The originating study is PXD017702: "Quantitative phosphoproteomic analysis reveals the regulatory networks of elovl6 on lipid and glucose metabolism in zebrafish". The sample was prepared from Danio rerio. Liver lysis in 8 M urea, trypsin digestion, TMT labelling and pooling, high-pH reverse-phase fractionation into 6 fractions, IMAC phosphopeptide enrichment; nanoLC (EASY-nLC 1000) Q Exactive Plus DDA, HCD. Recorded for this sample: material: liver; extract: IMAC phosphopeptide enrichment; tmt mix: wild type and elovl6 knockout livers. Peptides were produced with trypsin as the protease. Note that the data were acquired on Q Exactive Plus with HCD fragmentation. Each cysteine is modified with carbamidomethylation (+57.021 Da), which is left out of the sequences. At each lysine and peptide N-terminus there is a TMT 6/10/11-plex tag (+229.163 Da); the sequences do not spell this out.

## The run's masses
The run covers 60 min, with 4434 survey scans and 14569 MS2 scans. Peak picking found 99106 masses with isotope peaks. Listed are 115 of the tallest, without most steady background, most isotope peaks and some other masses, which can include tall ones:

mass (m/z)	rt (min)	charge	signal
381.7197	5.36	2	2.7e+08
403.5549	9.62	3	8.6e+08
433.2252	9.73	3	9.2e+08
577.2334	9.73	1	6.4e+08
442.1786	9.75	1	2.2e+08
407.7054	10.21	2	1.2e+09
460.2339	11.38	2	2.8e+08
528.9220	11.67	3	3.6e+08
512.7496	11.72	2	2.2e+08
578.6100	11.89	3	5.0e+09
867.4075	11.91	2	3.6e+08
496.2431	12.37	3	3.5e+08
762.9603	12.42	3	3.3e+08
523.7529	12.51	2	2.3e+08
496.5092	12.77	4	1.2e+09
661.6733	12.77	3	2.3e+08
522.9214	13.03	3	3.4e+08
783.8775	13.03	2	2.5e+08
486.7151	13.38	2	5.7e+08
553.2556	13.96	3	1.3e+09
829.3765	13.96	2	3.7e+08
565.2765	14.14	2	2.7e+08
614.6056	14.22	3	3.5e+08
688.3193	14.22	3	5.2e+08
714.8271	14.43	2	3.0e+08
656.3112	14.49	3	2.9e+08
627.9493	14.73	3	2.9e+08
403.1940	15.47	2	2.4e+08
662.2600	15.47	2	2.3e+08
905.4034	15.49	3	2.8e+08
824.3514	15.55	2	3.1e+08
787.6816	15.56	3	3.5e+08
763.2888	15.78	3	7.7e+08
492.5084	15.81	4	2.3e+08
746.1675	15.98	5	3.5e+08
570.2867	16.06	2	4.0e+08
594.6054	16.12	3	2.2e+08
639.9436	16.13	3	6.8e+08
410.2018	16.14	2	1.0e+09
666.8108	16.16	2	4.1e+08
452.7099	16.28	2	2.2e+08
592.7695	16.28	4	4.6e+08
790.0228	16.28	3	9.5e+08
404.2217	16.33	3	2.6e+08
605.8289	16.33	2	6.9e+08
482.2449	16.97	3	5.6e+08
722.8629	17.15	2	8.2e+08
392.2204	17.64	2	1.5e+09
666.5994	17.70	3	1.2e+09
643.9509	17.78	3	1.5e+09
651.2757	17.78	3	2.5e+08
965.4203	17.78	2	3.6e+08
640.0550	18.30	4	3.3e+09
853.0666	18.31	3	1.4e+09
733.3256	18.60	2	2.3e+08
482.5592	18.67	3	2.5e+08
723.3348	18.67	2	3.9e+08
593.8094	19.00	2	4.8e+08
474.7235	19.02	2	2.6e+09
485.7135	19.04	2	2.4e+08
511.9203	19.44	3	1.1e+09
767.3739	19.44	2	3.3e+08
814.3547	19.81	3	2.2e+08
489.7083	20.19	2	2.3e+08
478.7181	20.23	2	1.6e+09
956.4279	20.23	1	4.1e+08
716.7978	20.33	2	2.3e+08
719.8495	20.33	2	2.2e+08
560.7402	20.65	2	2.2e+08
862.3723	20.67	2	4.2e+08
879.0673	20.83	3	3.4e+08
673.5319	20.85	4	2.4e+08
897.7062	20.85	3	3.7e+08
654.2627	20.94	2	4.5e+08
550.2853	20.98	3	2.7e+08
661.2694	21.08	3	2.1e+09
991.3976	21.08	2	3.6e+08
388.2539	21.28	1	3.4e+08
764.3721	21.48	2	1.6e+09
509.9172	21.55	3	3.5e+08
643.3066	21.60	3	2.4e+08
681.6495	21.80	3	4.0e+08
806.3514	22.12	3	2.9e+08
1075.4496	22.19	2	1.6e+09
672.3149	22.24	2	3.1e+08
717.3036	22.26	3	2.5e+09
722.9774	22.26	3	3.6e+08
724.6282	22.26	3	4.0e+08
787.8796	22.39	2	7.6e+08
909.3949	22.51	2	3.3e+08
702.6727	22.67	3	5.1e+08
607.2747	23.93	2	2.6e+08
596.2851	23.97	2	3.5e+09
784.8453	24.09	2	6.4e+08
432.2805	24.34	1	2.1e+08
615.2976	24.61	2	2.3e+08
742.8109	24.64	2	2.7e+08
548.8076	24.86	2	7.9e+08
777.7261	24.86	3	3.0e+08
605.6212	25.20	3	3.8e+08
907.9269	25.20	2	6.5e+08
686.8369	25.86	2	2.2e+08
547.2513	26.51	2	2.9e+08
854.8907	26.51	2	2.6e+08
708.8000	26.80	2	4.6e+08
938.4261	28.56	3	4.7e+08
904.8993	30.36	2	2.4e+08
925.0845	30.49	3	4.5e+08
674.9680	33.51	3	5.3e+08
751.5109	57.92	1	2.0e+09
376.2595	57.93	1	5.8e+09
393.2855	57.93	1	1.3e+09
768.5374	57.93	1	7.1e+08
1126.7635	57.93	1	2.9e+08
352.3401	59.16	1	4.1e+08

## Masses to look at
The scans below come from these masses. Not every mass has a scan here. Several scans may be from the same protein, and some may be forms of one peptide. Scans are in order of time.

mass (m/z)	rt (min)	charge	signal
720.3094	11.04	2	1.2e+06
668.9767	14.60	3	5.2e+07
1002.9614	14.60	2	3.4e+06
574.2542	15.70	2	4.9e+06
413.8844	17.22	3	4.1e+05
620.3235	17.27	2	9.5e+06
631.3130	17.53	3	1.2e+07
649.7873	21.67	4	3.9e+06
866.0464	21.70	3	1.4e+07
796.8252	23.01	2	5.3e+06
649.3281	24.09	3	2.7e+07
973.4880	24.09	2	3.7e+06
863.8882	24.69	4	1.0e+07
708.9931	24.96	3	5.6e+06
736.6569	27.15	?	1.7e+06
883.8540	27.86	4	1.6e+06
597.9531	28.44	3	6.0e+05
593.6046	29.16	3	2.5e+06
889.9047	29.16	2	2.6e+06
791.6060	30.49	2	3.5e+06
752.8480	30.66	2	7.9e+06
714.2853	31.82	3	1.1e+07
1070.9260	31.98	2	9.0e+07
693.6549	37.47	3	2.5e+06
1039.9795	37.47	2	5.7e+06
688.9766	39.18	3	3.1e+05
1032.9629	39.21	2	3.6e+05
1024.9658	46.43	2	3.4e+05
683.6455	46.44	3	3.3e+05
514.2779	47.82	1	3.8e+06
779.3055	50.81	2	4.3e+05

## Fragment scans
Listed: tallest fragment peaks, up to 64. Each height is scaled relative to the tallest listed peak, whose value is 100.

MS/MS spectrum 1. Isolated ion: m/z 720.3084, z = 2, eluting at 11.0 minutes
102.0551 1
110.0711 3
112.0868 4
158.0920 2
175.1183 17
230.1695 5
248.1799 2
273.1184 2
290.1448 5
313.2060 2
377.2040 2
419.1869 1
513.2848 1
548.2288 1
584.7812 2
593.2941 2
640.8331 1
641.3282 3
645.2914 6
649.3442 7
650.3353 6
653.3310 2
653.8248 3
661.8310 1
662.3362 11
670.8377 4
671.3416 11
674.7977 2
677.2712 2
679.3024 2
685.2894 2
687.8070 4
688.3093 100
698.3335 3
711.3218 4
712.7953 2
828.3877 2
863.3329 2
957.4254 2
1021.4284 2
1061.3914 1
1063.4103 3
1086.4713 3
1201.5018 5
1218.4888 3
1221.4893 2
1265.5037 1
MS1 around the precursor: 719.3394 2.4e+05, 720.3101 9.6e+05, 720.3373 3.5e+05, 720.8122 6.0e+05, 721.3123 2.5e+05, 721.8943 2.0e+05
Suggested sequence: M[Oxidation]AEGEEEEDR (confidence 99%)
From: Chromodomain helicase DNA-binding protein 4b (chd4b, F1RBT2)
Labelled peaks:
imm(E)	102.0551
imm(R-NH3)	112.0868
y1-NH3	158.0920
y1	175.1183
tag ion	230.1695
y2-NH3	273.1184
y2	290.1448
b1	377.2040
y3	419.1869
b3-CH4SO	513.2848
y4	548.2288
y5	677.2712
p-CH4SO++	688.3093
b6-CH4SO	828.3877
y7	863.3329
b7	1021.4284
y9	1063.4103
b8-CH4SO	1086.4713
b9-CH4SO	1201.5018
b9	1265.5037

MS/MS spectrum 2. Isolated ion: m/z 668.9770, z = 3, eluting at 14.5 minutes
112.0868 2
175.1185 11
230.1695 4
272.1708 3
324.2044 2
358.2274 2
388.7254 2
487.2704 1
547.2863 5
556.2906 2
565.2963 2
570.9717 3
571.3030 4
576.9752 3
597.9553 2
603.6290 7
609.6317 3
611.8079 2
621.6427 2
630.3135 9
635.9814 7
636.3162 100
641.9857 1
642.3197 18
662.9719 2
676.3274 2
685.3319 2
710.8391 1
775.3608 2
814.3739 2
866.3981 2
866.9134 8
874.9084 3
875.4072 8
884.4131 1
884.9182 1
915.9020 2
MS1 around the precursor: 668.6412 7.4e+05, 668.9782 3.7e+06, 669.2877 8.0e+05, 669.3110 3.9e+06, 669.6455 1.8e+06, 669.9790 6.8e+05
Suggested sequence: QES[Phospho]EESTEEKDR (confidence 99%)
From: Uncharacterized protein si:dkeyp-121d4.3 isoform X1 (si:dkeyp-121d4.3, A0ACD6B5J0)
Labelled peaks:
imm(R-NH3)	112.0868
y1	175.1185
tag ion	230.1695
y3++	324.2044
b1	358.2274
y4++	388.7254
b2	487.2704
y7++	547.2863
b3-H3PO4	556.2906
y8++	611.8079
p-H3PO4+++	636.3162
p-H2O+++	662.9719
y9++	676.3274
b4-H3PO4	685.3319
y10-H3PO4++	710.8391
y11-H3PO4++	775.3608
b5-H3PO4	814.3739
b11-H3PO4++	866.9134
b11++	915.9020

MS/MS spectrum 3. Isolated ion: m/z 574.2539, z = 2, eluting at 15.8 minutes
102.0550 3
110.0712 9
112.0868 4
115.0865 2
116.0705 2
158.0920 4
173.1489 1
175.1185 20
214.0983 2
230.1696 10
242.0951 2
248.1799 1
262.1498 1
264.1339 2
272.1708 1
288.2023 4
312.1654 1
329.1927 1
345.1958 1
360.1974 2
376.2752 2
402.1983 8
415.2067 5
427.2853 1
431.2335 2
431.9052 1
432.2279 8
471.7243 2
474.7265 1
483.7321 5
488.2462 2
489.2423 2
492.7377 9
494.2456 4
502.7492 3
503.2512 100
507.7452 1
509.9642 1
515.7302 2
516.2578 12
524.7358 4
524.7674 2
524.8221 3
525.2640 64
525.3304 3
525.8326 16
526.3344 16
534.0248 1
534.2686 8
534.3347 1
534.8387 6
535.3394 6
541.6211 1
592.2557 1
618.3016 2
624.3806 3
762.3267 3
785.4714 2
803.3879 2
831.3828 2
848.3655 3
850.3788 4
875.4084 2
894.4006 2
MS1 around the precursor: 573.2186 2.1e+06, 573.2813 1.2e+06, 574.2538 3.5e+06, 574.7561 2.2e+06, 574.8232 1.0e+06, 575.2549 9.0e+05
Suggested sequence: SDCTS[Phospho]LR (confidence 35%); alternatively SDCT[Phospho]SLR (confidence 15%); alternatively other (confidence 50%)
The site of the modification is ambiguous.
From: Transmembrane protein 79 (tmem79b, A0A8M3AQN8), if the peptide is right
Labelled peaks (best match):
imm(R-NH3)	112.0868
y1-NH3	158.0920
y1	175.1185
tag ion	230.1696
y2	288.2023
b2	432.2279
p-H3PO4++	525.2640
b3	592.2557
y5-H3PO4	618.3016
b5-H3PO4	762.3267
b6-H3PO4	875.4084

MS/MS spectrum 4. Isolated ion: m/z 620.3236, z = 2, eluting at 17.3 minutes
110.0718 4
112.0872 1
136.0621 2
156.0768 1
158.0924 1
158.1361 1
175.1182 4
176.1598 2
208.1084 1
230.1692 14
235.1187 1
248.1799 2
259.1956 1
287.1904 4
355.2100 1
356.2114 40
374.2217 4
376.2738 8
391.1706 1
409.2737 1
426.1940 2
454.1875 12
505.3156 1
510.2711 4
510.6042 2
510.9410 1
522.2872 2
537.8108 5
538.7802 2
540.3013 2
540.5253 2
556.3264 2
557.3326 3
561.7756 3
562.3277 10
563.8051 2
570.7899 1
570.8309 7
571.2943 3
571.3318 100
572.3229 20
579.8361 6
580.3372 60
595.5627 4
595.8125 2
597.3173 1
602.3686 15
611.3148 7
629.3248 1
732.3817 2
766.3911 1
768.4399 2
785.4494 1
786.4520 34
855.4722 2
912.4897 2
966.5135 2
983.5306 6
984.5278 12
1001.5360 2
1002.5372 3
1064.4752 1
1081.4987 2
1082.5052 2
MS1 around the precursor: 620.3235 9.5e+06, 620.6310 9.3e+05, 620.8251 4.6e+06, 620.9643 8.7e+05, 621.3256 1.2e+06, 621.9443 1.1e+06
Suggested sequence: GS[Phospho]PSPEK (confidence 98%)
From: Mediator of RNA polymerase II transcription subunit 12 (med12, Q2QCI8)
Labelled peaks:
tag ion	230.1692
a1	259.1956
b1	287.1904
b2-H3PO4	356.2114
y1	376.2738
a2	426.1940
b2	454.1875
y2	505.3156
p-H3PO4++	571.3318
y3	602.3686
p-H2O++	611.3148
b6-H3PO4	766.3911
y5-H2O	768.4399
y5	786.4520
y6-H3PO4	855.4722

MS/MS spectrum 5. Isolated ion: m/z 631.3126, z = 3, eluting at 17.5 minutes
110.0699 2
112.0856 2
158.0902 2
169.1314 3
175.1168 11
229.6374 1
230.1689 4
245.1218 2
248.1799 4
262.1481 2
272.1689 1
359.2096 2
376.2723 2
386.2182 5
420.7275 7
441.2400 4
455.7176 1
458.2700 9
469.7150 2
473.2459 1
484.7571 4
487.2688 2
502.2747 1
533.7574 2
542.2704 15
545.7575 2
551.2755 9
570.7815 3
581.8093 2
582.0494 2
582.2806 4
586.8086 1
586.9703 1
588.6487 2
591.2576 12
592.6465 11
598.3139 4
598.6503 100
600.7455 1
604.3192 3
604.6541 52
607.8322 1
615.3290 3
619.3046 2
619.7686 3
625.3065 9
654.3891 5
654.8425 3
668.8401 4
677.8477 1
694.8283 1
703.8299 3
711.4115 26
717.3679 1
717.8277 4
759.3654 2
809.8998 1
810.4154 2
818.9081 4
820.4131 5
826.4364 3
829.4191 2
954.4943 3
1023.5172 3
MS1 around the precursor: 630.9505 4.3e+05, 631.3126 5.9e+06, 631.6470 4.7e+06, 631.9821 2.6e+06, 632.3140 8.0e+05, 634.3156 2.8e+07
Suggested sequence: EQQRS[Phospho]QDGPVPVSR (confidence 99%)
From: Proline-rich coiled-coil 2A (prrc2a, A0A2R8PXX5)
Labelled peaks:
imm(R-NH3)	112.0856
y1-NH3	158.0902
y1	175.1168
y4++	229.6374
tag ion	230.1689
y2-NH3	245.1218
y2	262.1481
b1	359.2096
b4++	386.2182
b5-H3PO4++	420.7275
y4-NH3	441.2400
y4	458.2700
b5++	469.7150
b6-H3PO4++	484.7571
b2	487.2688
b7-H3PO4++	542.2704
b8-H3PO4++	570.7815
b7++	591.2576
p-H3PO4+++	598.6503
b3	615.3290
b9-H3PO4++	619.3046
b8++	619.7686
p-H2O+++	625.3065
y6	654.3891
b10-H3PO4++	668.8401
y7	711.4115
b11-H3PO4++	717.3679
b10++	717.8277
b13-H3PO4++	810.4154
y8	826.4364
y9	954.4943
y10-H3PO4	1023.5172

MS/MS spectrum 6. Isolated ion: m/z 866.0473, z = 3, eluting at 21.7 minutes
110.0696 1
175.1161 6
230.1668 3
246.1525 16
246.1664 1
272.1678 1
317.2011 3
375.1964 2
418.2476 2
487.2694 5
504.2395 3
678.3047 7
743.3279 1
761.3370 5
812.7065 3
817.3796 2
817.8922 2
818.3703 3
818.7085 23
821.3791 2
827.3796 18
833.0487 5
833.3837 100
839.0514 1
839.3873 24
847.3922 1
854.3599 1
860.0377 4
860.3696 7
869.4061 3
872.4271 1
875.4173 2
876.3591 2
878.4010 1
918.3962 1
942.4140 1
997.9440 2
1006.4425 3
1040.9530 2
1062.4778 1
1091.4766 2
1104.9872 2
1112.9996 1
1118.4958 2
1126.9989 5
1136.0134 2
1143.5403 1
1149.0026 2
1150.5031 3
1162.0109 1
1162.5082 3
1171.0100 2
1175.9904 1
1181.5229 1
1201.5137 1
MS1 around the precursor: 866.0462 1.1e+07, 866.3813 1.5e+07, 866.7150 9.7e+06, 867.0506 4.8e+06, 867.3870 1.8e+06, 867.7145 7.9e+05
Suggested sequence: STS[Phospho]QQEAAEHWRDQEEEAR (confidence 99%)
From: Transmembrane protein 79 (tmem79b, A0A8M3AQN8)
Labelled peaks:
imm(H)	110.0696
y1	175.1161
y2	246.1525
b1	317.2011
y3	375.1964
b2	418.2476
b3-H3PO4	487.2694
y4	504.2395
y10++	678.3047
y6-H2O	743.3279
y6	761.3370
p-H3PO4+++	833.3837
p-H2O+++	860.0377
p-NH3+++	860.3696
b13-H3PO4++	869.4061
b6-H3PO4	872.4271
y7	876.3591
b13++	918.3962
y15++	942.4140
y16++	1006.4425
y17-H3PO4++	1040.9530
b16-H3PO4++	1062.4778
y18-H3PO4++	1091.4766
b17-H3PO4++	1126.9989
b9-H3PO4	1143.5403
b18-H3PO4++	1162.5082
b17++	1175.9904
y9-NH3	1201.5137

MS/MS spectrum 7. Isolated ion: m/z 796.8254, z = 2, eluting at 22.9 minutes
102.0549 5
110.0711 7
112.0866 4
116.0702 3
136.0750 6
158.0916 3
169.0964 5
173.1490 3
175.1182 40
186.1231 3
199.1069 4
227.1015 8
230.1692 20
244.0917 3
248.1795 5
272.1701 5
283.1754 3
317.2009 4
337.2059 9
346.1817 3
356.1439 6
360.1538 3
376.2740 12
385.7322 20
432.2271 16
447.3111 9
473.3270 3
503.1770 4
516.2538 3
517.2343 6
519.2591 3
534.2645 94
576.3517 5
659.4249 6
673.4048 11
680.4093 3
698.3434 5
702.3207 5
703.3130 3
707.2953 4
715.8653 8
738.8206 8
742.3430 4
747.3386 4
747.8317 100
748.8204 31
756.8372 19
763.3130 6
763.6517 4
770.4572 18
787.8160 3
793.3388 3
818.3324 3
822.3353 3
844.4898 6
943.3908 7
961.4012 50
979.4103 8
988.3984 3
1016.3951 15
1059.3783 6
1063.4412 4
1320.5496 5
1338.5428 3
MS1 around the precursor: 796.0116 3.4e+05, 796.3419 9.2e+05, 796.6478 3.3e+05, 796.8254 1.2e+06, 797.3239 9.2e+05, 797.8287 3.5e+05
Suggested sequence: SDSGGS[Phospho]GSDPFDR (confidence 90%)
From: Proline-rich coiled-coil 2A (prrc2a, A0A2R8PXX5)
Labelled peaks:
imm(R-NH3)	112.0866
y1-NH3	158.0916
y1	175.1182
tag ion	230.1692
b1	317.2009
y6-NH3++	360.1538
b2	432.2271
y4-H2O	516.2538
y4-NH3	517.2343
b3	519.2591
y4	534.2645
b6-H3PO4	702.3207
p-H3PO4++	747.8317
p-H2O++	787.8160
y7	793.3388
b9-H3PO4	961.4012
b9	1059.3783
y11-H3PO4	1063.4412
b12-H3PO4	1320.5496

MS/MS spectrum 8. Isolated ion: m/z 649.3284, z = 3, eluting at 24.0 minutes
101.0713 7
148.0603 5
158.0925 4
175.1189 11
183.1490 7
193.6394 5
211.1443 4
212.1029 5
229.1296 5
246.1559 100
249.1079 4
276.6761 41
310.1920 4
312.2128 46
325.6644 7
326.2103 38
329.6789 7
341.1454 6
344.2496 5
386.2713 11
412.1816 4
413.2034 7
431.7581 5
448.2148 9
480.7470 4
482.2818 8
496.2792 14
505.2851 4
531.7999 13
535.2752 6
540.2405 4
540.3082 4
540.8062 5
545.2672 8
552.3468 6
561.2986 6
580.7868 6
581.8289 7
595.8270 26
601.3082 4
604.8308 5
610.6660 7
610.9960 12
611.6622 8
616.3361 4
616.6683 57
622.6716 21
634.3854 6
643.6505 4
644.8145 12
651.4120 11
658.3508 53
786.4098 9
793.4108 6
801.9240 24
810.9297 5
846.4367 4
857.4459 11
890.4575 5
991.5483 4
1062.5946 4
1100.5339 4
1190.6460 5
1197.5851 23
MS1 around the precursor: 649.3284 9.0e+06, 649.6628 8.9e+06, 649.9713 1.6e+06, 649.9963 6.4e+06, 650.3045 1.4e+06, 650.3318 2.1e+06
Suggested sequence: RPS[Phospho]VPNEAQPISDAR (confidence 99%)
From: Wiskott-Aldrich syndrome protein family member (wasf3b, A1L1Q2)
Labelled peaks:
imm(Q)	101.0713
y1-NH3	158.0925
y1	175.1189
int. PI-CO	183.1490
b1++	193.6394
int. PI	211.1443
int. PN	212.1029
y2-NH3	229.1296
y2	246.1559
b3-H3PO4++	276.6761
b3++	325.6644
b4-H3PO4++	326.2103
y6++	329.6789
int. PNE	341.1454
b1	386.2713
int. PNEA	412.1816
int. PISD	413.2034
b6-H3PO4++	431.7581
y4	448.2148
b6++	480.7470
b7-H3PO4++	496.2792
b8-H3PO4++	531.7999
int. PNEAQ	540.2405
b7++	545.2672
b3-H3PO4	552.3468
y5	561.2986
b8++	580.7868
b9-H3PO4++	595.8270
p-H3PO4+++	616.6683
p-NH3+++	643.6505
b9++	644.8145
b4-H3PO4	651.4120
y6	658.3508
y7	786.4098
b13-H3PO4++	801.9240
b5	846.4367
y8	857.4459
b7-H3PO4	991.5483
b8-H3PO4	1062.5946
y10	1100.5339
b9-H3PO4	1190.6460
y11	1197.5851

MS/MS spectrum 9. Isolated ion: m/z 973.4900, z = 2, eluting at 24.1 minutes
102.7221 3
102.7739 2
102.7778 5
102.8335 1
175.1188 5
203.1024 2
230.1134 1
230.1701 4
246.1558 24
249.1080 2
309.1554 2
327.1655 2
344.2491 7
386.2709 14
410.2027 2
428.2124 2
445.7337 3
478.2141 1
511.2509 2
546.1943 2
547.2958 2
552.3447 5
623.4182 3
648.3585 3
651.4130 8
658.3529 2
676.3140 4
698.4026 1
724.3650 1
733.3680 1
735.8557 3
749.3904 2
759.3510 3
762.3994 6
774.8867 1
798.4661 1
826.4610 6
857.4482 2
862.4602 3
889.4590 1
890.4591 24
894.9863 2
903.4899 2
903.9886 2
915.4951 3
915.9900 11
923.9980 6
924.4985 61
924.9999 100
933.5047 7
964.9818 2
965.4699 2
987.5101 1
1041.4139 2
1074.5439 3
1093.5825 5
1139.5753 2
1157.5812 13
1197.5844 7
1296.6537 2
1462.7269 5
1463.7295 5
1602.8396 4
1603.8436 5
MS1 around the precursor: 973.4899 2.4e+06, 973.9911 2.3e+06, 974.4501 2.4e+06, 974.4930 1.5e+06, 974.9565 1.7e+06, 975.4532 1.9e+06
Same neutral mass as scan 8, at another charge and at about the same time. Recurring here: scan 8's b1, y1, y2, y6, y8 and y11.
Suggested sequence: RPS[Phospho]VPNEAQPISDAR (confidence 99%)
From: Wiskott-Aldrich syndrome protein family member (wasf3b, A1L1Q2)
Labelled peaks:
y1	175.1188
tag ion	230.1701
y2	246.1558
b1	386.2709
b3-H3PO4	552.3447
b4-H3PO4	651.4130
y6	658.3529
b4	749.3904
y8	857.4482
p-H3PO4++	924.4985
p-H3PO4++ M+1	924.9999
p-NH3++	964.9818
y11	1197.5844
y12	1296.6537
y14-H3PO4	1462.7269
y14-H3PO4 M+1	1463.7295
b13-H3PO4	1602.8396
b13-H3PO4 M+1	1603.8436

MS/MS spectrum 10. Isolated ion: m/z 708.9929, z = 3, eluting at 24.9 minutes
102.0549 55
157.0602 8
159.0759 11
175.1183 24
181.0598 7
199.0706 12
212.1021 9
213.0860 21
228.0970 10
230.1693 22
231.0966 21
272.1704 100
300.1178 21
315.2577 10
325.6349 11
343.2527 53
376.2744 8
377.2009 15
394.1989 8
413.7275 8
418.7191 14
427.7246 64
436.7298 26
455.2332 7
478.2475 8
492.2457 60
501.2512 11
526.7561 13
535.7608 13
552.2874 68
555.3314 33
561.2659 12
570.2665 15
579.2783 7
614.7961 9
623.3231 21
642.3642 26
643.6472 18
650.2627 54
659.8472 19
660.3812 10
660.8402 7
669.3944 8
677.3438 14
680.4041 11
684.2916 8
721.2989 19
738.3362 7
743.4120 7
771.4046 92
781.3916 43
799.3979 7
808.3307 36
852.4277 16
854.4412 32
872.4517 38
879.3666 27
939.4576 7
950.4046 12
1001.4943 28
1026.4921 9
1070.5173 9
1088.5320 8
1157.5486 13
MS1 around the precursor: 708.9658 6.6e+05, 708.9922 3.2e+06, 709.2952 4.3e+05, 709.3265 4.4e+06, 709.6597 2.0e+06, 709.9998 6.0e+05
Suggested sequence: IPDSETESSAASAPNS[Phospho]PR (confidence 99%)
From: Son of sevenless homolog 1 isoform X1 (sos1, A0AC58GQI5)
Labelled peaks:
imm(E)	102.0549
int. SA	159.0759
y1	175.1183
int. PN	212.1021
int. PD	213.0860
tag ion	230.1693
int. ET	231.0966
y2	272.1704
int. PDS	300.1178
a1	315.2577
y5++	325.6349
b1	343.2527
y4-H3PO4	455.2332
y5-H3PO4	552.2874
b3	555.3314
y6-H3PO4	623.3231
b4	642.3642
y5	650.2627
y6	721.2989
a5	743.4120
b5	771.4046
y8-H3PO4	781.3916
y7	808.3307
y9-H3PO4	852.4277
b6-H2O	854.4412
b6	872.4517
y8	879.3666
y10-H3PO4	939.4576
y9	950.4046
b7	1001.4943
y11-H3PO4	1026.4921
b8-H2O	1070.5173
b8	1088.5320
b9-H2O	1157.5486

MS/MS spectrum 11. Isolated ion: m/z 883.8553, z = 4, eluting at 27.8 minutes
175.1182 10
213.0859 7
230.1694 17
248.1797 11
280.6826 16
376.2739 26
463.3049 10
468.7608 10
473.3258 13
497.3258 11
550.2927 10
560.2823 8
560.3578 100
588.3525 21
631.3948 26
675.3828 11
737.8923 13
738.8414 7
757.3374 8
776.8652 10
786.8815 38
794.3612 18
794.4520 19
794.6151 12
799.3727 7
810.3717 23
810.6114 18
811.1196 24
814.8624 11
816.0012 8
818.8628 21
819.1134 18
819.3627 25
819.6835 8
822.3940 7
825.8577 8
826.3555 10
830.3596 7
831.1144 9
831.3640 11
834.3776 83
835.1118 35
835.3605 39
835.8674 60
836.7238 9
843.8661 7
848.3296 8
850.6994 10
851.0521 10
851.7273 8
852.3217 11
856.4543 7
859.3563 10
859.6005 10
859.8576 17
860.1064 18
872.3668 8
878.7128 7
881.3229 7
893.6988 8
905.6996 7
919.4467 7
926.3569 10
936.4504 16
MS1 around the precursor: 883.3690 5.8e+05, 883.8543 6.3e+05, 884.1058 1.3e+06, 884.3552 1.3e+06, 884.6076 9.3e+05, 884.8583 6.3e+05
Suggested sequence: M[Oxidation]AEGEEEEDRVMRS[Phospho]ES[Phospho]EGS[Phospho]DYAPSK (confidence 70%); alternatively MAEGEEEEDRVM[Oxidation]RS[Phospho]ES[Phospho]EGS[Phospho]DYAPSK (confidence 15%); alternatively other (confidence 15%)
The site of the modification is ambiguous.
From: Chromodomain helicase DNA-binding protein 4b (chd4b, F1RBT2)
Labelled peaks (best match):
tag ion	230.1694
y3++	280.6826
y1	376.2739
y2	463.3049
y3	560.3578
y4	631.3948
y5	794.4520
b12++	826.3555
p-H3PO4++++	859.3563
p-H3PO4++++ M+1	859.6005
p-H3PO4++++ M+2	859.8576
p-H3PO4++++ M+3	860.1064

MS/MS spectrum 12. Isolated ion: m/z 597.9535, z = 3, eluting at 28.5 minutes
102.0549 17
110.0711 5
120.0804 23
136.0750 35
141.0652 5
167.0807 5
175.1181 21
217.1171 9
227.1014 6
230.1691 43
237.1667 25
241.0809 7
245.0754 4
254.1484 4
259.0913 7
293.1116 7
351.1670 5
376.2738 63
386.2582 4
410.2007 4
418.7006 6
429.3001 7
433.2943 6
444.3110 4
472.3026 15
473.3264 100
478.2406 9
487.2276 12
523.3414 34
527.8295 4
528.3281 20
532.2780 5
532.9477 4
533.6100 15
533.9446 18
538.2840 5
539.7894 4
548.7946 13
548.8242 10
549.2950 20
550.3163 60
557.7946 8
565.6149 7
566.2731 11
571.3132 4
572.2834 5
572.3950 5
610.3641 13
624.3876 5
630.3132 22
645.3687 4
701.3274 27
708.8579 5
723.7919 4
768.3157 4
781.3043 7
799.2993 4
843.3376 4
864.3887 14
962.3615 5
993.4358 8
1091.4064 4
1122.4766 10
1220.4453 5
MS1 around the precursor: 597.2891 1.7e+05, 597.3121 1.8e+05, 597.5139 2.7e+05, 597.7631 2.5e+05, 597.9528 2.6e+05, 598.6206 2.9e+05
Suggested sequence: SEGS[Phospho]EYEEVPK (confidence 55%); alternatively S[Phospho]EGSEYEEVPK (confidence 45%)
The site of the modification is ambiguous.
From: Proline-rich coiled-coil 2A (prrc2a, A0A2R8PXX5)
Labelled peaks (best match):
imm(E)	102.0549
imm(Y)	136.0750
tag ion	230.1691
y2++	237.1667
y1	376.2738
y2	473.3264
b4-H3PO4	572.2834
y3	572.3950
b5-H3PO4	701.3274
b5	799.2993
b6-H3PO4	864.3887
b6	962.3615
b7-H3PO4	993.4358
b7	1091.4064
b8-H3PO4	1122.4766
b8	1220.4453

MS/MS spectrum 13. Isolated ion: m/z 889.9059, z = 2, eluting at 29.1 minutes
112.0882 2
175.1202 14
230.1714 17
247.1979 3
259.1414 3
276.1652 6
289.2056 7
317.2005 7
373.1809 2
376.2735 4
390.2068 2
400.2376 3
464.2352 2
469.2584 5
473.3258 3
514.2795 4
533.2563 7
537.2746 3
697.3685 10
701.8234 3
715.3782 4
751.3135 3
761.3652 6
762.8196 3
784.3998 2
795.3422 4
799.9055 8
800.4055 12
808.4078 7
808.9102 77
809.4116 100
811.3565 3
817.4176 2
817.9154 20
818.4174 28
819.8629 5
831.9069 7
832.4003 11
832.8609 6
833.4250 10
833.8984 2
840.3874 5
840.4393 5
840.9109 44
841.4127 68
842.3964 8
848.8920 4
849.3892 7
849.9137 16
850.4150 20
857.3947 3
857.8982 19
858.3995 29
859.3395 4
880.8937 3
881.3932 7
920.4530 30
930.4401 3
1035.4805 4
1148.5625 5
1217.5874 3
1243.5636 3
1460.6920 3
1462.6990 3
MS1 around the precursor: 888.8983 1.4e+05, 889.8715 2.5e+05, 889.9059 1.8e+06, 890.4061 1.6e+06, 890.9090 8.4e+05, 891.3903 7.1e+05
Suggested sequence: SM[Oxidation]S[Phospho]LDSPAQFNTR (confidence 99%)
From: Ubiquitin carboxyl-terminal hydrolase 8 isoform X1 (usp8, A0AC58HW33)
Labelled peaks:
y1	175.1202
y2-NH3	259.1414
y2	276.1652
a1	289.2056
b1	317.2005
y3-NH3	373.1809
y3	390.2068
b2-CH4SO	400.2376
b2	464.2352
b3-H3PO4	533.2563
y4	537.2746
b5-H3PO4	761.3652
b5-CH4SO	795.3422
y7	833.4250
p-H3PO4++	840.9109
p-H3PO4++ M+1	841.4127
p-CH4SO++	857.8982
p-CH4SO++ M+1	858.3995
b5	859.3395
p-H2O++	880.8937
y8	920.4530
y9	1035.4805
y10	1148.5625
y11-H3PO4	1217.5874

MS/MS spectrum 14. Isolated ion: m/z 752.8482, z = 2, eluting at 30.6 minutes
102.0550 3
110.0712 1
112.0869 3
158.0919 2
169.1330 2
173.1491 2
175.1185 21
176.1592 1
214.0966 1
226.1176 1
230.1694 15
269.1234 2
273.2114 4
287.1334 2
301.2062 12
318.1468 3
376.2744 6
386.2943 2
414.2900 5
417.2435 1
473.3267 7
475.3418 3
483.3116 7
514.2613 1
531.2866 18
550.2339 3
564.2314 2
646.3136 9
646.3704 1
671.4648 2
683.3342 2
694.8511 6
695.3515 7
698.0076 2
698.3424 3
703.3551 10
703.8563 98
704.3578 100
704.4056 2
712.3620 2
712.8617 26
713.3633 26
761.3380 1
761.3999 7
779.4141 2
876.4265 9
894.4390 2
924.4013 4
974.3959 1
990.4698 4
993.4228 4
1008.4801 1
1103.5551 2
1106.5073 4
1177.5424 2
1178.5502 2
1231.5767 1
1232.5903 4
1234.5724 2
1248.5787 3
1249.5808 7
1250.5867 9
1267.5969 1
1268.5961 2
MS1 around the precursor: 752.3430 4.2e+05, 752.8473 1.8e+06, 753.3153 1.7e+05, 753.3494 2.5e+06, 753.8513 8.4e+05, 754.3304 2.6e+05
Suggested sequence: ALS[Phospho]YDDNLER (confidence 99%)
From: Putative monooxygenase p33MONOX (p33monox, A4QNZ7)
Labelled peaks:
imm(E)	102.0550
imm(R-NH3)	112.0869
y1-NH3	158.0919
y1	175.1185
tag ion	230.1694
a1	273.2114
y2-NH3	287.1334
b1	301.2062
a2	386.2943
b2	414.2900
y3	417.2435
b3-H3PO4	483.3116
y4-NH3	514.2613
y4	531.2866
y5	646.3136
b4-H3PO4	646.3704
p-H3PO4++	703.8563
p-H3PO4++ M+1	704.3578
y6	761.3380
b5-H3PO4	761.3999
b6-H3PO4	876.4265
y7	924.4013
b6	974.3959
b7-H3PO4	990.4698
y8-H3PO4	993.4228
b8-H3PO4	1103.5551
y9-H3PO4	1106.5073
b9-H3PO4	1232.5903

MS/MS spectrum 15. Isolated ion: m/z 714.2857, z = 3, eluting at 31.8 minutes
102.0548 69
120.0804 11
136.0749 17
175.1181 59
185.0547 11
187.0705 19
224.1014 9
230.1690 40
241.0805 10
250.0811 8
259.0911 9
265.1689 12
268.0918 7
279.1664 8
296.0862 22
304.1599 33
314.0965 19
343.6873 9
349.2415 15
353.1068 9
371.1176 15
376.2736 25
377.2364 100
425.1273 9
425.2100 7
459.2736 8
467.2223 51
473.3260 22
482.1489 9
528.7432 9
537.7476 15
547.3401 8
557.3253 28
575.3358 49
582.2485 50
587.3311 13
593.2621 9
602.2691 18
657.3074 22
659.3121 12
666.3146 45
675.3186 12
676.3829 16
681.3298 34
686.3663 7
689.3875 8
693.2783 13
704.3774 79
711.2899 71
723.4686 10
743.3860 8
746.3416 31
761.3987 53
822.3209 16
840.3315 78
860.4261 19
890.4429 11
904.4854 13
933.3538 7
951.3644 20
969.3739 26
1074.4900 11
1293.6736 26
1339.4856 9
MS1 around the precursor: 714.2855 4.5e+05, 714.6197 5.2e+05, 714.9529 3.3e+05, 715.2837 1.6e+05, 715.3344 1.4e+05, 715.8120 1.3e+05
Suggested sequence: FPTEGES[Phospho]DEEEDYER (confidence 99%)
From: Splicing factor 45 (rbm17, A0A8M2BC07)
Labelled peaks:
imm(E)	102.0548
imm(F)	120.0804
imm(Y)	136.0749
y1	175.1181
int. EG	187.0705
tag ion	230.1690
int. EE-H2O	241.0805
int. EE	259.0911
y2	304.1599
a1	349.2415
b1	377.2364
y3	467.2223
a3	547.3401
b3-H2O	557.3253
b3	575.3358
y4	582.2485
a4	676.3829
b4-H2O	686.3663
y5-H2O	693.2783
b4	704.3774
y5	711.2899
b5-H2O	743.3860
b5	761.3987
y6-H2O	822.3209
y6	840.3315
b6	890.4429
y7-H2O	951.3644
y7	969.3739
b8-H3PO4	1074.4900
y11-H3PO4	1339.4856

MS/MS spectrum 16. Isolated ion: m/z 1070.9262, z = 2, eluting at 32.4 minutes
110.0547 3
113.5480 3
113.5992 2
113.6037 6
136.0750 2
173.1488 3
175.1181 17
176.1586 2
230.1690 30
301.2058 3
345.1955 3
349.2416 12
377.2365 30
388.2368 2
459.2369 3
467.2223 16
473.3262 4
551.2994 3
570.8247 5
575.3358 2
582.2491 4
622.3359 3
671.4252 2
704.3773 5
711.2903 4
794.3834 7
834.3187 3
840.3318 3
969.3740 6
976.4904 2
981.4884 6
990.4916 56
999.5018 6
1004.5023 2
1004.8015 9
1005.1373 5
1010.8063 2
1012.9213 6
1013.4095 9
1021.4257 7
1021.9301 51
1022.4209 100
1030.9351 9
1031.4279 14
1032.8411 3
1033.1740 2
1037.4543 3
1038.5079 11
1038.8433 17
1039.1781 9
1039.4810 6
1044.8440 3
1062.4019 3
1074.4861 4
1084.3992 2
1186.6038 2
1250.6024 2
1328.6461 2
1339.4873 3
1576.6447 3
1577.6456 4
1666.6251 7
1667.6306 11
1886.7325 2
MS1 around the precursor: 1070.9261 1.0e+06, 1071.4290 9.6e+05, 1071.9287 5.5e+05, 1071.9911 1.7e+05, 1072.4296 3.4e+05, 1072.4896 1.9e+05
Same neutral mass as scan 15, at another charge. Recurring here: scan 15's b3, b4, y1, y3, y4, y5, y6 and y7.
Suggested sequence: FPTEGES[Phospho]DEEEDYER (confidence 99%)
From: Splicing factor 45 (rbm17, A0A8M2BC07)
Labelled peaks:
imm(Y)	136.0750
y1	175.1181
tag ion	230.1690
a1	349.2416
b1	377.2365
y3	467.2223
b3	575.3358
y4	582.2491
b4	704.3773
y5	711.2903
y6	840.3318
y7	969.3740
p-H3PO4++	1021.9301
p-NH3++	1062.4019
b8-H3PO4	1074.4861
y8	1084.3992
y11-H3PO4	1339.4873
b12-H3PO4	1576.6447
b12-H3PO4 M+1	1577.6456
y14-H3PO4	1666.6251
y14-H3PO4 M+1	1667.6306

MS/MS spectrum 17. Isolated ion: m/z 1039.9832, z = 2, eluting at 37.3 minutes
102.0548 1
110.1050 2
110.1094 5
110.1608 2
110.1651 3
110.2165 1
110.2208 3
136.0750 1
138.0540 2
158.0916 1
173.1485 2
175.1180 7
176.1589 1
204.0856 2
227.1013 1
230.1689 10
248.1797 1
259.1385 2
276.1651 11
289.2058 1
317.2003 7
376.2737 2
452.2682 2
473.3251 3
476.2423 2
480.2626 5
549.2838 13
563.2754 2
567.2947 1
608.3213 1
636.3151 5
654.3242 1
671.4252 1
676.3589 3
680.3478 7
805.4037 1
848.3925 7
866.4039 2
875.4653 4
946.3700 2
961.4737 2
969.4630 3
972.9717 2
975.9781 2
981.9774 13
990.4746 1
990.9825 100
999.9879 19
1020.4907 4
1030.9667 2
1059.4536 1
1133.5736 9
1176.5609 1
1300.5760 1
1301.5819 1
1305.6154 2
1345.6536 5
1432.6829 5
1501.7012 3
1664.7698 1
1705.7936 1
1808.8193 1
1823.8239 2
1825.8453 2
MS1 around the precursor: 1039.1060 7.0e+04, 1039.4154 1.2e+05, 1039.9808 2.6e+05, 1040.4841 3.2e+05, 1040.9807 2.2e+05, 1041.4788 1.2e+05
Suggested sequence: SYS[Phospho]SPDISQELSAETR (confidence 65%); alternatively SYSS[Phospho]PDISQELSAETR (confidence 35%)
The site of the modification is ambiguous.
From: Ubiquitin carboxyl-terminal hydrolase 8 isoform X1 (usp8, A0AC58HW33)
Labelled peaks (best match):
imm(E)	102.0548
imm(Y)	136.0750
y1-NH3	158.0916
y1	175.1180
tag ion	230.1689
y2-NH3	259.1385
y2	276.1651
a1	289.2058
b1	317.2003
a2	452.2682
y4	476.2423
b2	480.2626
b3-H3PO4	549.2838
y5	563.2754
y10++	567.2947
b4-H3PO4	636.3151
y6	676.3589
y7	805.4037
b6-H3PO4	848.3925
b6	946.3700
b7-H3PO4	961.4737
p-H3PO4++	990.9825
y9	1020.4907
p-H2O++	1030.9667
b7	1059.4536
y10	1133.5736
b9-H3PO4	1176.5609
b10-H3PO4	1305.6154
y12	1345.6536
y13	1432.6829
y14-H3PO4	1501.7012
y15-H3PO4	1664.7698
b14-H3PO4	1705.7936

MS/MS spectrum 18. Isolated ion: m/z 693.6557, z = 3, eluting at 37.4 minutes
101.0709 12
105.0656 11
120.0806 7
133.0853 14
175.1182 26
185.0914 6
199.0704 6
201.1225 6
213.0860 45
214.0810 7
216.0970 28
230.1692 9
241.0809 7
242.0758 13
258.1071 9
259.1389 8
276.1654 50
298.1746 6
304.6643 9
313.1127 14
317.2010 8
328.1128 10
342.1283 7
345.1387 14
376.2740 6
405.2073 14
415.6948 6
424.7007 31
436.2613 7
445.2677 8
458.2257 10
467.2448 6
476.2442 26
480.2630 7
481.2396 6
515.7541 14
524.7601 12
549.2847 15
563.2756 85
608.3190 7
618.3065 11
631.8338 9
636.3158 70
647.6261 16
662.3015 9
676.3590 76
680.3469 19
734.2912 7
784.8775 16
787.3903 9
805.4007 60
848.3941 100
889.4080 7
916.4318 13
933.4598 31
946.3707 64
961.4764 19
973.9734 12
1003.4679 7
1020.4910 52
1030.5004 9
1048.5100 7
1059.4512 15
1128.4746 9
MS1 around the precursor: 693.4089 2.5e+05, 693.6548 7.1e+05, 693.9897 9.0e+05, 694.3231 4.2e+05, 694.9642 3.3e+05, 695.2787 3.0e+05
Suggested sequence: SYS[Phospho]SPDISQELSAETR (confidence 65%); alternatively SYSS[Phospho]PDISQELSAETR (confidence 30%)
The site of the modification is ambiguous.
From: Ubiquitin carboxyl-terminal hydrolase 8 isoform X1 (usp8, A0AC58HW33)
Labelled peaks (best match):
imm(Q)	101.0709
y1	175.1182
int. SP	185.0914
int. IS	201.1225
int. PD	213.0860
int. SQ	216.0970
tag ion	230.1692
int. QE	258.1071
y2-NH3	259.1389
y2	276.1654
b1	317.2010
int. SQE	345.1387
y3	405.2073
y8-H2O++	458.2257
y4	476.2442
b2	480.2630
b3-H3PO4	549.2847
y5	563.2756
b4-H3PO4	636.3158
y6	676.3590
b4	734.2912
y7-H2O	787.3903
y7	805.4007
b6-H3PO4	848.3941
y8-NH3	916.4318
y8	933.4598
b6	946.3707
b7-H3PO4	961.4764
y9-NH3	1003.4679
y9	1020.4910
b8-H3PO4	1048.5100
b7	1059.4512
b8-H2O	1128.4746

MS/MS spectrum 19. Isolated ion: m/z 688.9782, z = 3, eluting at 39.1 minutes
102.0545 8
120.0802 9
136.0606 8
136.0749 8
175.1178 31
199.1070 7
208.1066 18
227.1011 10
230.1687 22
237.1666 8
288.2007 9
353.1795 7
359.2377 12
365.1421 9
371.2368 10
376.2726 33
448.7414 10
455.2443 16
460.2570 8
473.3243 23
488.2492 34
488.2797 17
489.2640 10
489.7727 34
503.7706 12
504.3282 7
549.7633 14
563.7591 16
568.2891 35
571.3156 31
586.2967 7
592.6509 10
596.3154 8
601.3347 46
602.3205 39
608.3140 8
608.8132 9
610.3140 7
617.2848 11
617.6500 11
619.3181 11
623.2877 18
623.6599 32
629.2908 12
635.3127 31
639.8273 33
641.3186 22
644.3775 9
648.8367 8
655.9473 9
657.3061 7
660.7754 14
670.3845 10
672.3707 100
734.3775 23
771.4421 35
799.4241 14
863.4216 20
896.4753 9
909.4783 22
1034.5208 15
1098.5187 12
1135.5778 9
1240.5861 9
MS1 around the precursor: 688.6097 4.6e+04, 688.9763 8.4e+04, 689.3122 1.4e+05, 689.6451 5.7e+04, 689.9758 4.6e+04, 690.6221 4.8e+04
Suggested sequence: EEIAVS[Phospho]S[Phospho]PEVM[Oxidation]EAIR (confidence 99%)
From: Chromodomain helicase DNA-binding protein 4b (chd4b, F1RBT2)
Labelled peaks:
imm(E)	102.0545
y1	175.1178
tag ion	230.1687
y2	288.2007
y3	359.2377
a2	460.2570
b2	488.2492
y4	488.2797
y5-CH4SO	571.3156
b3	601.3347
y5	635.3127
a4	644.3775
y6-CH4SO	670.3845
b4	672.3707
y6	734.3775
b5	771.4421
y7-CH4SO	799.4241
y7	863.4216
y8-CH4SO	896.4753

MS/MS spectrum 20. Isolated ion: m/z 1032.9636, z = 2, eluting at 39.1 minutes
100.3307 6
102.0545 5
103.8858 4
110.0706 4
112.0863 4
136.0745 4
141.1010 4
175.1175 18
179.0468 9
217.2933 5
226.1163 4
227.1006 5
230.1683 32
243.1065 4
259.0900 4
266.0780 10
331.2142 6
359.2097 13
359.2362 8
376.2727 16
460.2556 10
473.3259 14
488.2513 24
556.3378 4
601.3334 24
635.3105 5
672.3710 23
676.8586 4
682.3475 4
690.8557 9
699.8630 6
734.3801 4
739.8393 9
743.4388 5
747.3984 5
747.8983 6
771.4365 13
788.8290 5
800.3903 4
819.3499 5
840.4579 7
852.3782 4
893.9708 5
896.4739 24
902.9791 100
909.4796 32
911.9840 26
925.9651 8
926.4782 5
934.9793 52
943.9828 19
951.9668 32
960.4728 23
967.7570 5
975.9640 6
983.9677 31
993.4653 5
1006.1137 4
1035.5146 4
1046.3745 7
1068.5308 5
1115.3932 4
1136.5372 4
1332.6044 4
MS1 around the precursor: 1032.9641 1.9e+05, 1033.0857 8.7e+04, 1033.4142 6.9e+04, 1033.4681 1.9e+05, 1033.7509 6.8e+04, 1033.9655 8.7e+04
Same neutral mass as scan 19, at another charge and at about the same time. Recurring here: scan 19's b2, b3, b4, b5, y1, y3, y5 and y6.
Suggested sequence: EEIAVS[Phospho]S[Phospho]PEVM[Oxidation]EAIR (confidence 99%)
From: Chromodomain helicase DNA-binding protein 4b (chd4b, F1RBT2)
Labelled peaks:
imm(E)	102.0545
imm(R-NH3)	112.0863
y1	175.1175
tag ion	230.1683
a1	331.2142
b1	359.2097
y3	359.2362
a2	460.2556
b2	488.2513
b3	601.3334
y5	635.3105
b4	672.3710
y6	734.3801
a5	743.4388
b5	771.4365
b6-H3PO4	840.4579
y8-CH4SO	896.4739
y8	960.4728
p-H3PO4++	983.9677
b10-H3PO4	1332.6044

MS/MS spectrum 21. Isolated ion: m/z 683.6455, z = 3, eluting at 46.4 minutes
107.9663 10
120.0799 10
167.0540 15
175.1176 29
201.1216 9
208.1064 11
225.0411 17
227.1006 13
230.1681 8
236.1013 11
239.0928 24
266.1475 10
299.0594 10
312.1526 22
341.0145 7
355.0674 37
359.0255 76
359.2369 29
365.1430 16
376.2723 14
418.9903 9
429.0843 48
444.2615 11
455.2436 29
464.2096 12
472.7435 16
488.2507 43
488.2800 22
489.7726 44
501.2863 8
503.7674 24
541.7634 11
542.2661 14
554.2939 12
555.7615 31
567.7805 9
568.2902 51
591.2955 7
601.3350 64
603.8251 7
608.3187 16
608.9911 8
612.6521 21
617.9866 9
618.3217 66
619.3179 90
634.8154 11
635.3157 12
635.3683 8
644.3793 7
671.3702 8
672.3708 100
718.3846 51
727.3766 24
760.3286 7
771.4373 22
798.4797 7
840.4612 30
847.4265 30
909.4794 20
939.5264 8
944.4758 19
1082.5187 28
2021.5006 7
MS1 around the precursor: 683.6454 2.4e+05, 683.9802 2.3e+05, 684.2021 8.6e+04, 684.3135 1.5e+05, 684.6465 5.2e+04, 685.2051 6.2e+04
Compared with scan 20, this peptide measures about 16.00 Da lighter. The peaks in common include scan 20's b2, b3, b4, b5, y1 and y3. Shifted by that mass: scan 20's y5 to 619.3179, y6 to 718.3846, y8 to 944.4758.
Suggested sequence: EEIAVS[Phospho]S[Phospho]PEVMEAIR (confidence 99%)
From: Chromodomain helicase DNA-binding protein 4b (chd4b, F1RBT2)
Labelled peaks:
y1	175.1176
tag ion	230.1681
y3	359.2369
y8++	472.7435
b2	488.2507
y4	488.2800
b3	601.3350
y5	619.3179
a4	644.3793
b4	672.3708
y6	718.3846
b5	771.4373
b6-H3PO4	840.4612
y7	847.4265
y8	944.4758

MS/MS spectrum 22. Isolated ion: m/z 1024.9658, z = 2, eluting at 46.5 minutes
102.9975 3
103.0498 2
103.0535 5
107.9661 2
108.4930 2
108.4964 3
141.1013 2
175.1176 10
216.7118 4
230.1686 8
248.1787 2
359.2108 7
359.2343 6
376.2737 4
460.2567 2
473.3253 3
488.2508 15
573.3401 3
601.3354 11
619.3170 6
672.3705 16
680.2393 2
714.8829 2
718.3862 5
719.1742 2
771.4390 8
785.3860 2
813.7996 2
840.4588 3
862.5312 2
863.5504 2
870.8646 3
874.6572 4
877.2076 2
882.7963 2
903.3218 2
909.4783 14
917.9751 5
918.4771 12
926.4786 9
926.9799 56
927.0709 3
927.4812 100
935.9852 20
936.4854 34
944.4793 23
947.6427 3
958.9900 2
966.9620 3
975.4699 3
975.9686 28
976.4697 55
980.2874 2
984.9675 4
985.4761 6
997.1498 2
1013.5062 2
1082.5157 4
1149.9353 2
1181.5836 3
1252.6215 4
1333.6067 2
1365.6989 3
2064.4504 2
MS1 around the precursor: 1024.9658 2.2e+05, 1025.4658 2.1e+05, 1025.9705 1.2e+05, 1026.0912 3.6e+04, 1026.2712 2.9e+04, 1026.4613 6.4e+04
Same neutral mass as scan 21, in a different charge state and at about the same time. Shared peaks include scan 21's b3, b4, b5, y1, y3, y5, y6 and y8.
Suggested sequence: EEIAVS[Phospho]S[Phospho]PEVMEAIR (confidence 99%)
From: Chromodomain helicase DNA-binding protein 4b (chd4b, F1RBT2)
Labelled peaks:
y1	175.1176
tag ion	230.1686
b1	359.2108
y3	359.2343
a2	460.2567
b2	488.2508
a3	573.3401
b3	601.3354
y5	619.3170
b4	672.3705
y6	718.3862
b5	771.4390
b6-H3PO4	840.4588
y8	944.4793
p-H3PO4++	975.9686
p-H3PO4++ M+1	976.4697
y9-H3PO4	1013.5062

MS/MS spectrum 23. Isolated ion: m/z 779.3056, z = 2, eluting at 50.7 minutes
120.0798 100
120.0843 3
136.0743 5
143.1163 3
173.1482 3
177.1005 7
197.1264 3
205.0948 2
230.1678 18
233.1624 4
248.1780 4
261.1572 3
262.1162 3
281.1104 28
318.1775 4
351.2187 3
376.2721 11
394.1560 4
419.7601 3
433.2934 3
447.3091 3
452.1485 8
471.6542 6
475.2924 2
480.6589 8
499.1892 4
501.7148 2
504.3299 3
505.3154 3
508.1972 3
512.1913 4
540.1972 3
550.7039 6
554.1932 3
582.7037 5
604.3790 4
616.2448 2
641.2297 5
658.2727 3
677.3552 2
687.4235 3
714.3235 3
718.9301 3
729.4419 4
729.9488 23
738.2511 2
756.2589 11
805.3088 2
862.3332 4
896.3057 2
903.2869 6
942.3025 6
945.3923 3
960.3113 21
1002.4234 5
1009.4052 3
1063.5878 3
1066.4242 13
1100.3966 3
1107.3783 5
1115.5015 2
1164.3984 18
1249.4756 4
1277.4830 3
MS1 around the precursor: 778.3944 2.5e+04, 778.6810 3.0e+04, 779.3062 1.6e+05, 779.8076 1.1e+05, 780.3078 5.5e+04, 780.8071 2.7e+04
Suggested sequence: S[Phospho]DEDM[Oxidation]GFGLFD (confidence 99%)
From: 60S acidic ribosomal protein P0 (rplp0, Q6P5K3)
Labelled peaks:
imm(F)	120.0798
int. GF-CO	177.1005
int. GF	205.0948
tag ion	230.1678
int. LF-CO	233.1624
int. LF	261.1572
int. GFG	262.1162
y2	281.1104
int. FGL	318.1775
b2	512.1913
b3	641.2297
b4-H2O	738.2511
b4	756.2589
b5-H3PO4	805.3088
b6-H3PO4	862.3332
b5	903.2869
b6-H2O	942.3025
b6	960.3113
b7-H3PO4	1009.4052
b8-H3PO4	1066.4242
b8-CH4SO	1100.3966
b7	1107.3783
b8	1164.3984
b9	1277.4830

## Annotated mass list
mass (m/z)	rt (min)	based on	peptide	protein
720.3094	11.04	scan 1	M[Oxidation]AEGEEEEDR	chd4b
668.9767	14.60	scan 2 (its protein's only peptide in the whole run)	QES[Phospho]EESTEEKDR	si:dkeyp-121d4.3 (rests on one peptide)
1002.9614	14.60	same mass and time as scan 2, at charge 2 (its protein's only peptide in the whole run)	QES[Phospho]EESTEEKDR	si:dkeyp-121d4.3 (rests on one peptide)
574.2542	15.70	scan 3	SDCTS[Phospho]LR (only a guess)	tmem79b, if the peptide is right
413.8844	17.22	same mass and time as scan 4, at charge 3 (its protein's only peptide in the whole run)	GS[Phospho]PSPEK	med12 (rests on one peptide)
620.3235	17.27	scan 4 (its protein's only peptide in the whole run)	GS[Phospho]PSPEK	med12 (rests on one peptide)
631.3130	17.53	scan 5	EQQRS[Phospho]QDGPVPVSR	prrc2a
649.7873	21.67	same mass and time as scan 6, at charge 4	STS[Phospho]QQEAAEHWRDQEEEAR	tmem79b
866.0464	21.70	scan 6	STS[Phospho]QQEAAEHWRDQEEEAR	tmem79b
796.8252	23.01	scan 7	SDSGGS[Phospho]GSDPFDR	prrc2a
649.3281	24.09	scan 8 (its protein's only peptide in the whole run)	RPS[Phospho]VPNEAQPISDAR	wasf3b (rests on one peptide)
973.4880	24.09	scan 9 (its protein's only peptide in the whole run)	RPS[Phospho]VPNEAQPISDAR	wasf3b (rests on one peptide)
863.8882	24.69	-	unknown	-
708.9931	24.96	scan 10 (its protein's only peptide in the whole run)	IPDSETESSAASAPNS[Phospho]PR	sos1 (rests on one peptide)
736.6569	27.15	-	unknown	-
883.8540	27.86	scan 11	M[Oxidation]AEGEEEEDRVMRS[Phospho]ES[Phospho]EGS[Phospho]DYAPSK (site uncertain)	chd4b
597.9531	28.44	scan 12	SEGS[Phospho]EYEEVPK (site uncertain)	prrc2a
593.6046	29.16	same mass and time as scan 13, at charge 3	SM[Oxidation]S[Phospho]LDSPAQFNTR	usp8
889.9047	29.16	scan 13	SM[Oxidation]S[Phospho]LDSPAQFNTR	usp8
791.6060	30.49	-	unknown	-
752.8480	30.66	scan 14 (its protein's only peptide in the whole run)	ALS[Phospho]YDDNLER	p33monox (rests on one peptide)
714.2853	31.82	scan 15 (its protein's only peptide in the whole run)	FPTEGES[Phospho]DEEEDYER	rbm17 (rests on one peptide)
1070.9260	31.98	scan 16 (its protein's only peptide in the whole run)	FPTEGES[Phospho]DEEEDYER	rbm17 (rests on one peptide)
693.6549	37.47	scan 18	SYS[Phospho]SPDISQELSAETR (site uncertain)	usp8
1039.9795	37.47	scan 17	SYS[Phospho]SPDISQELSAETR (site uncertain)	usp8
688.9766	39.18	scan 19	EEIAVS[Phospho]S[Phospho]PEVM[Oxidation]EAIR	chd4b
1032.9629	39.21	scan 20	EEIAVS[Phospho]S[Phospho]PEVM[Oxidation]EAIR	chd4b
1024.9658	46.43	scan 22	EEIAVS[Phospho]S[Phospho]PEVMEAIR	chd4b
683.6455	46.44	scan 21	EEIAVS[Phospho]S[Phospho]PEVMEAIR	chd4b
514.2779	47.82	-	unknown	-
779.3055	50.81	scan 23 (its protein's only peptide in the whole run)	S[Phospho]DEDM[Oxidation]GFGLFD	rplp0 (rests on one peptide)

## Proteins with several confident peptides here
- Scans 1, 11, 19, 20, 21 and 22: 3 peptides of Chromodomain helicase DNA-binding protein 4b (chd4b, F1RBT2). These scans cover residues 53-92 of its 1953 residues.
- Scans 5, 7 and 12: 3 peptides of Proline-rich coiled-coil 2A (prrc2a, A0A2R8PXX5). These scans cover residues 405-418, 868-880 and 1440-1450 of its 1923 residues.
- Scans 13, 17 and 18: 2 peptides of Ubiquitin carboxyl-terminal hydrolase 8 isoform X1 (usp8, A0AC58HW33). These scans cover residues 570-582 and 671-686 of its 1067 residues.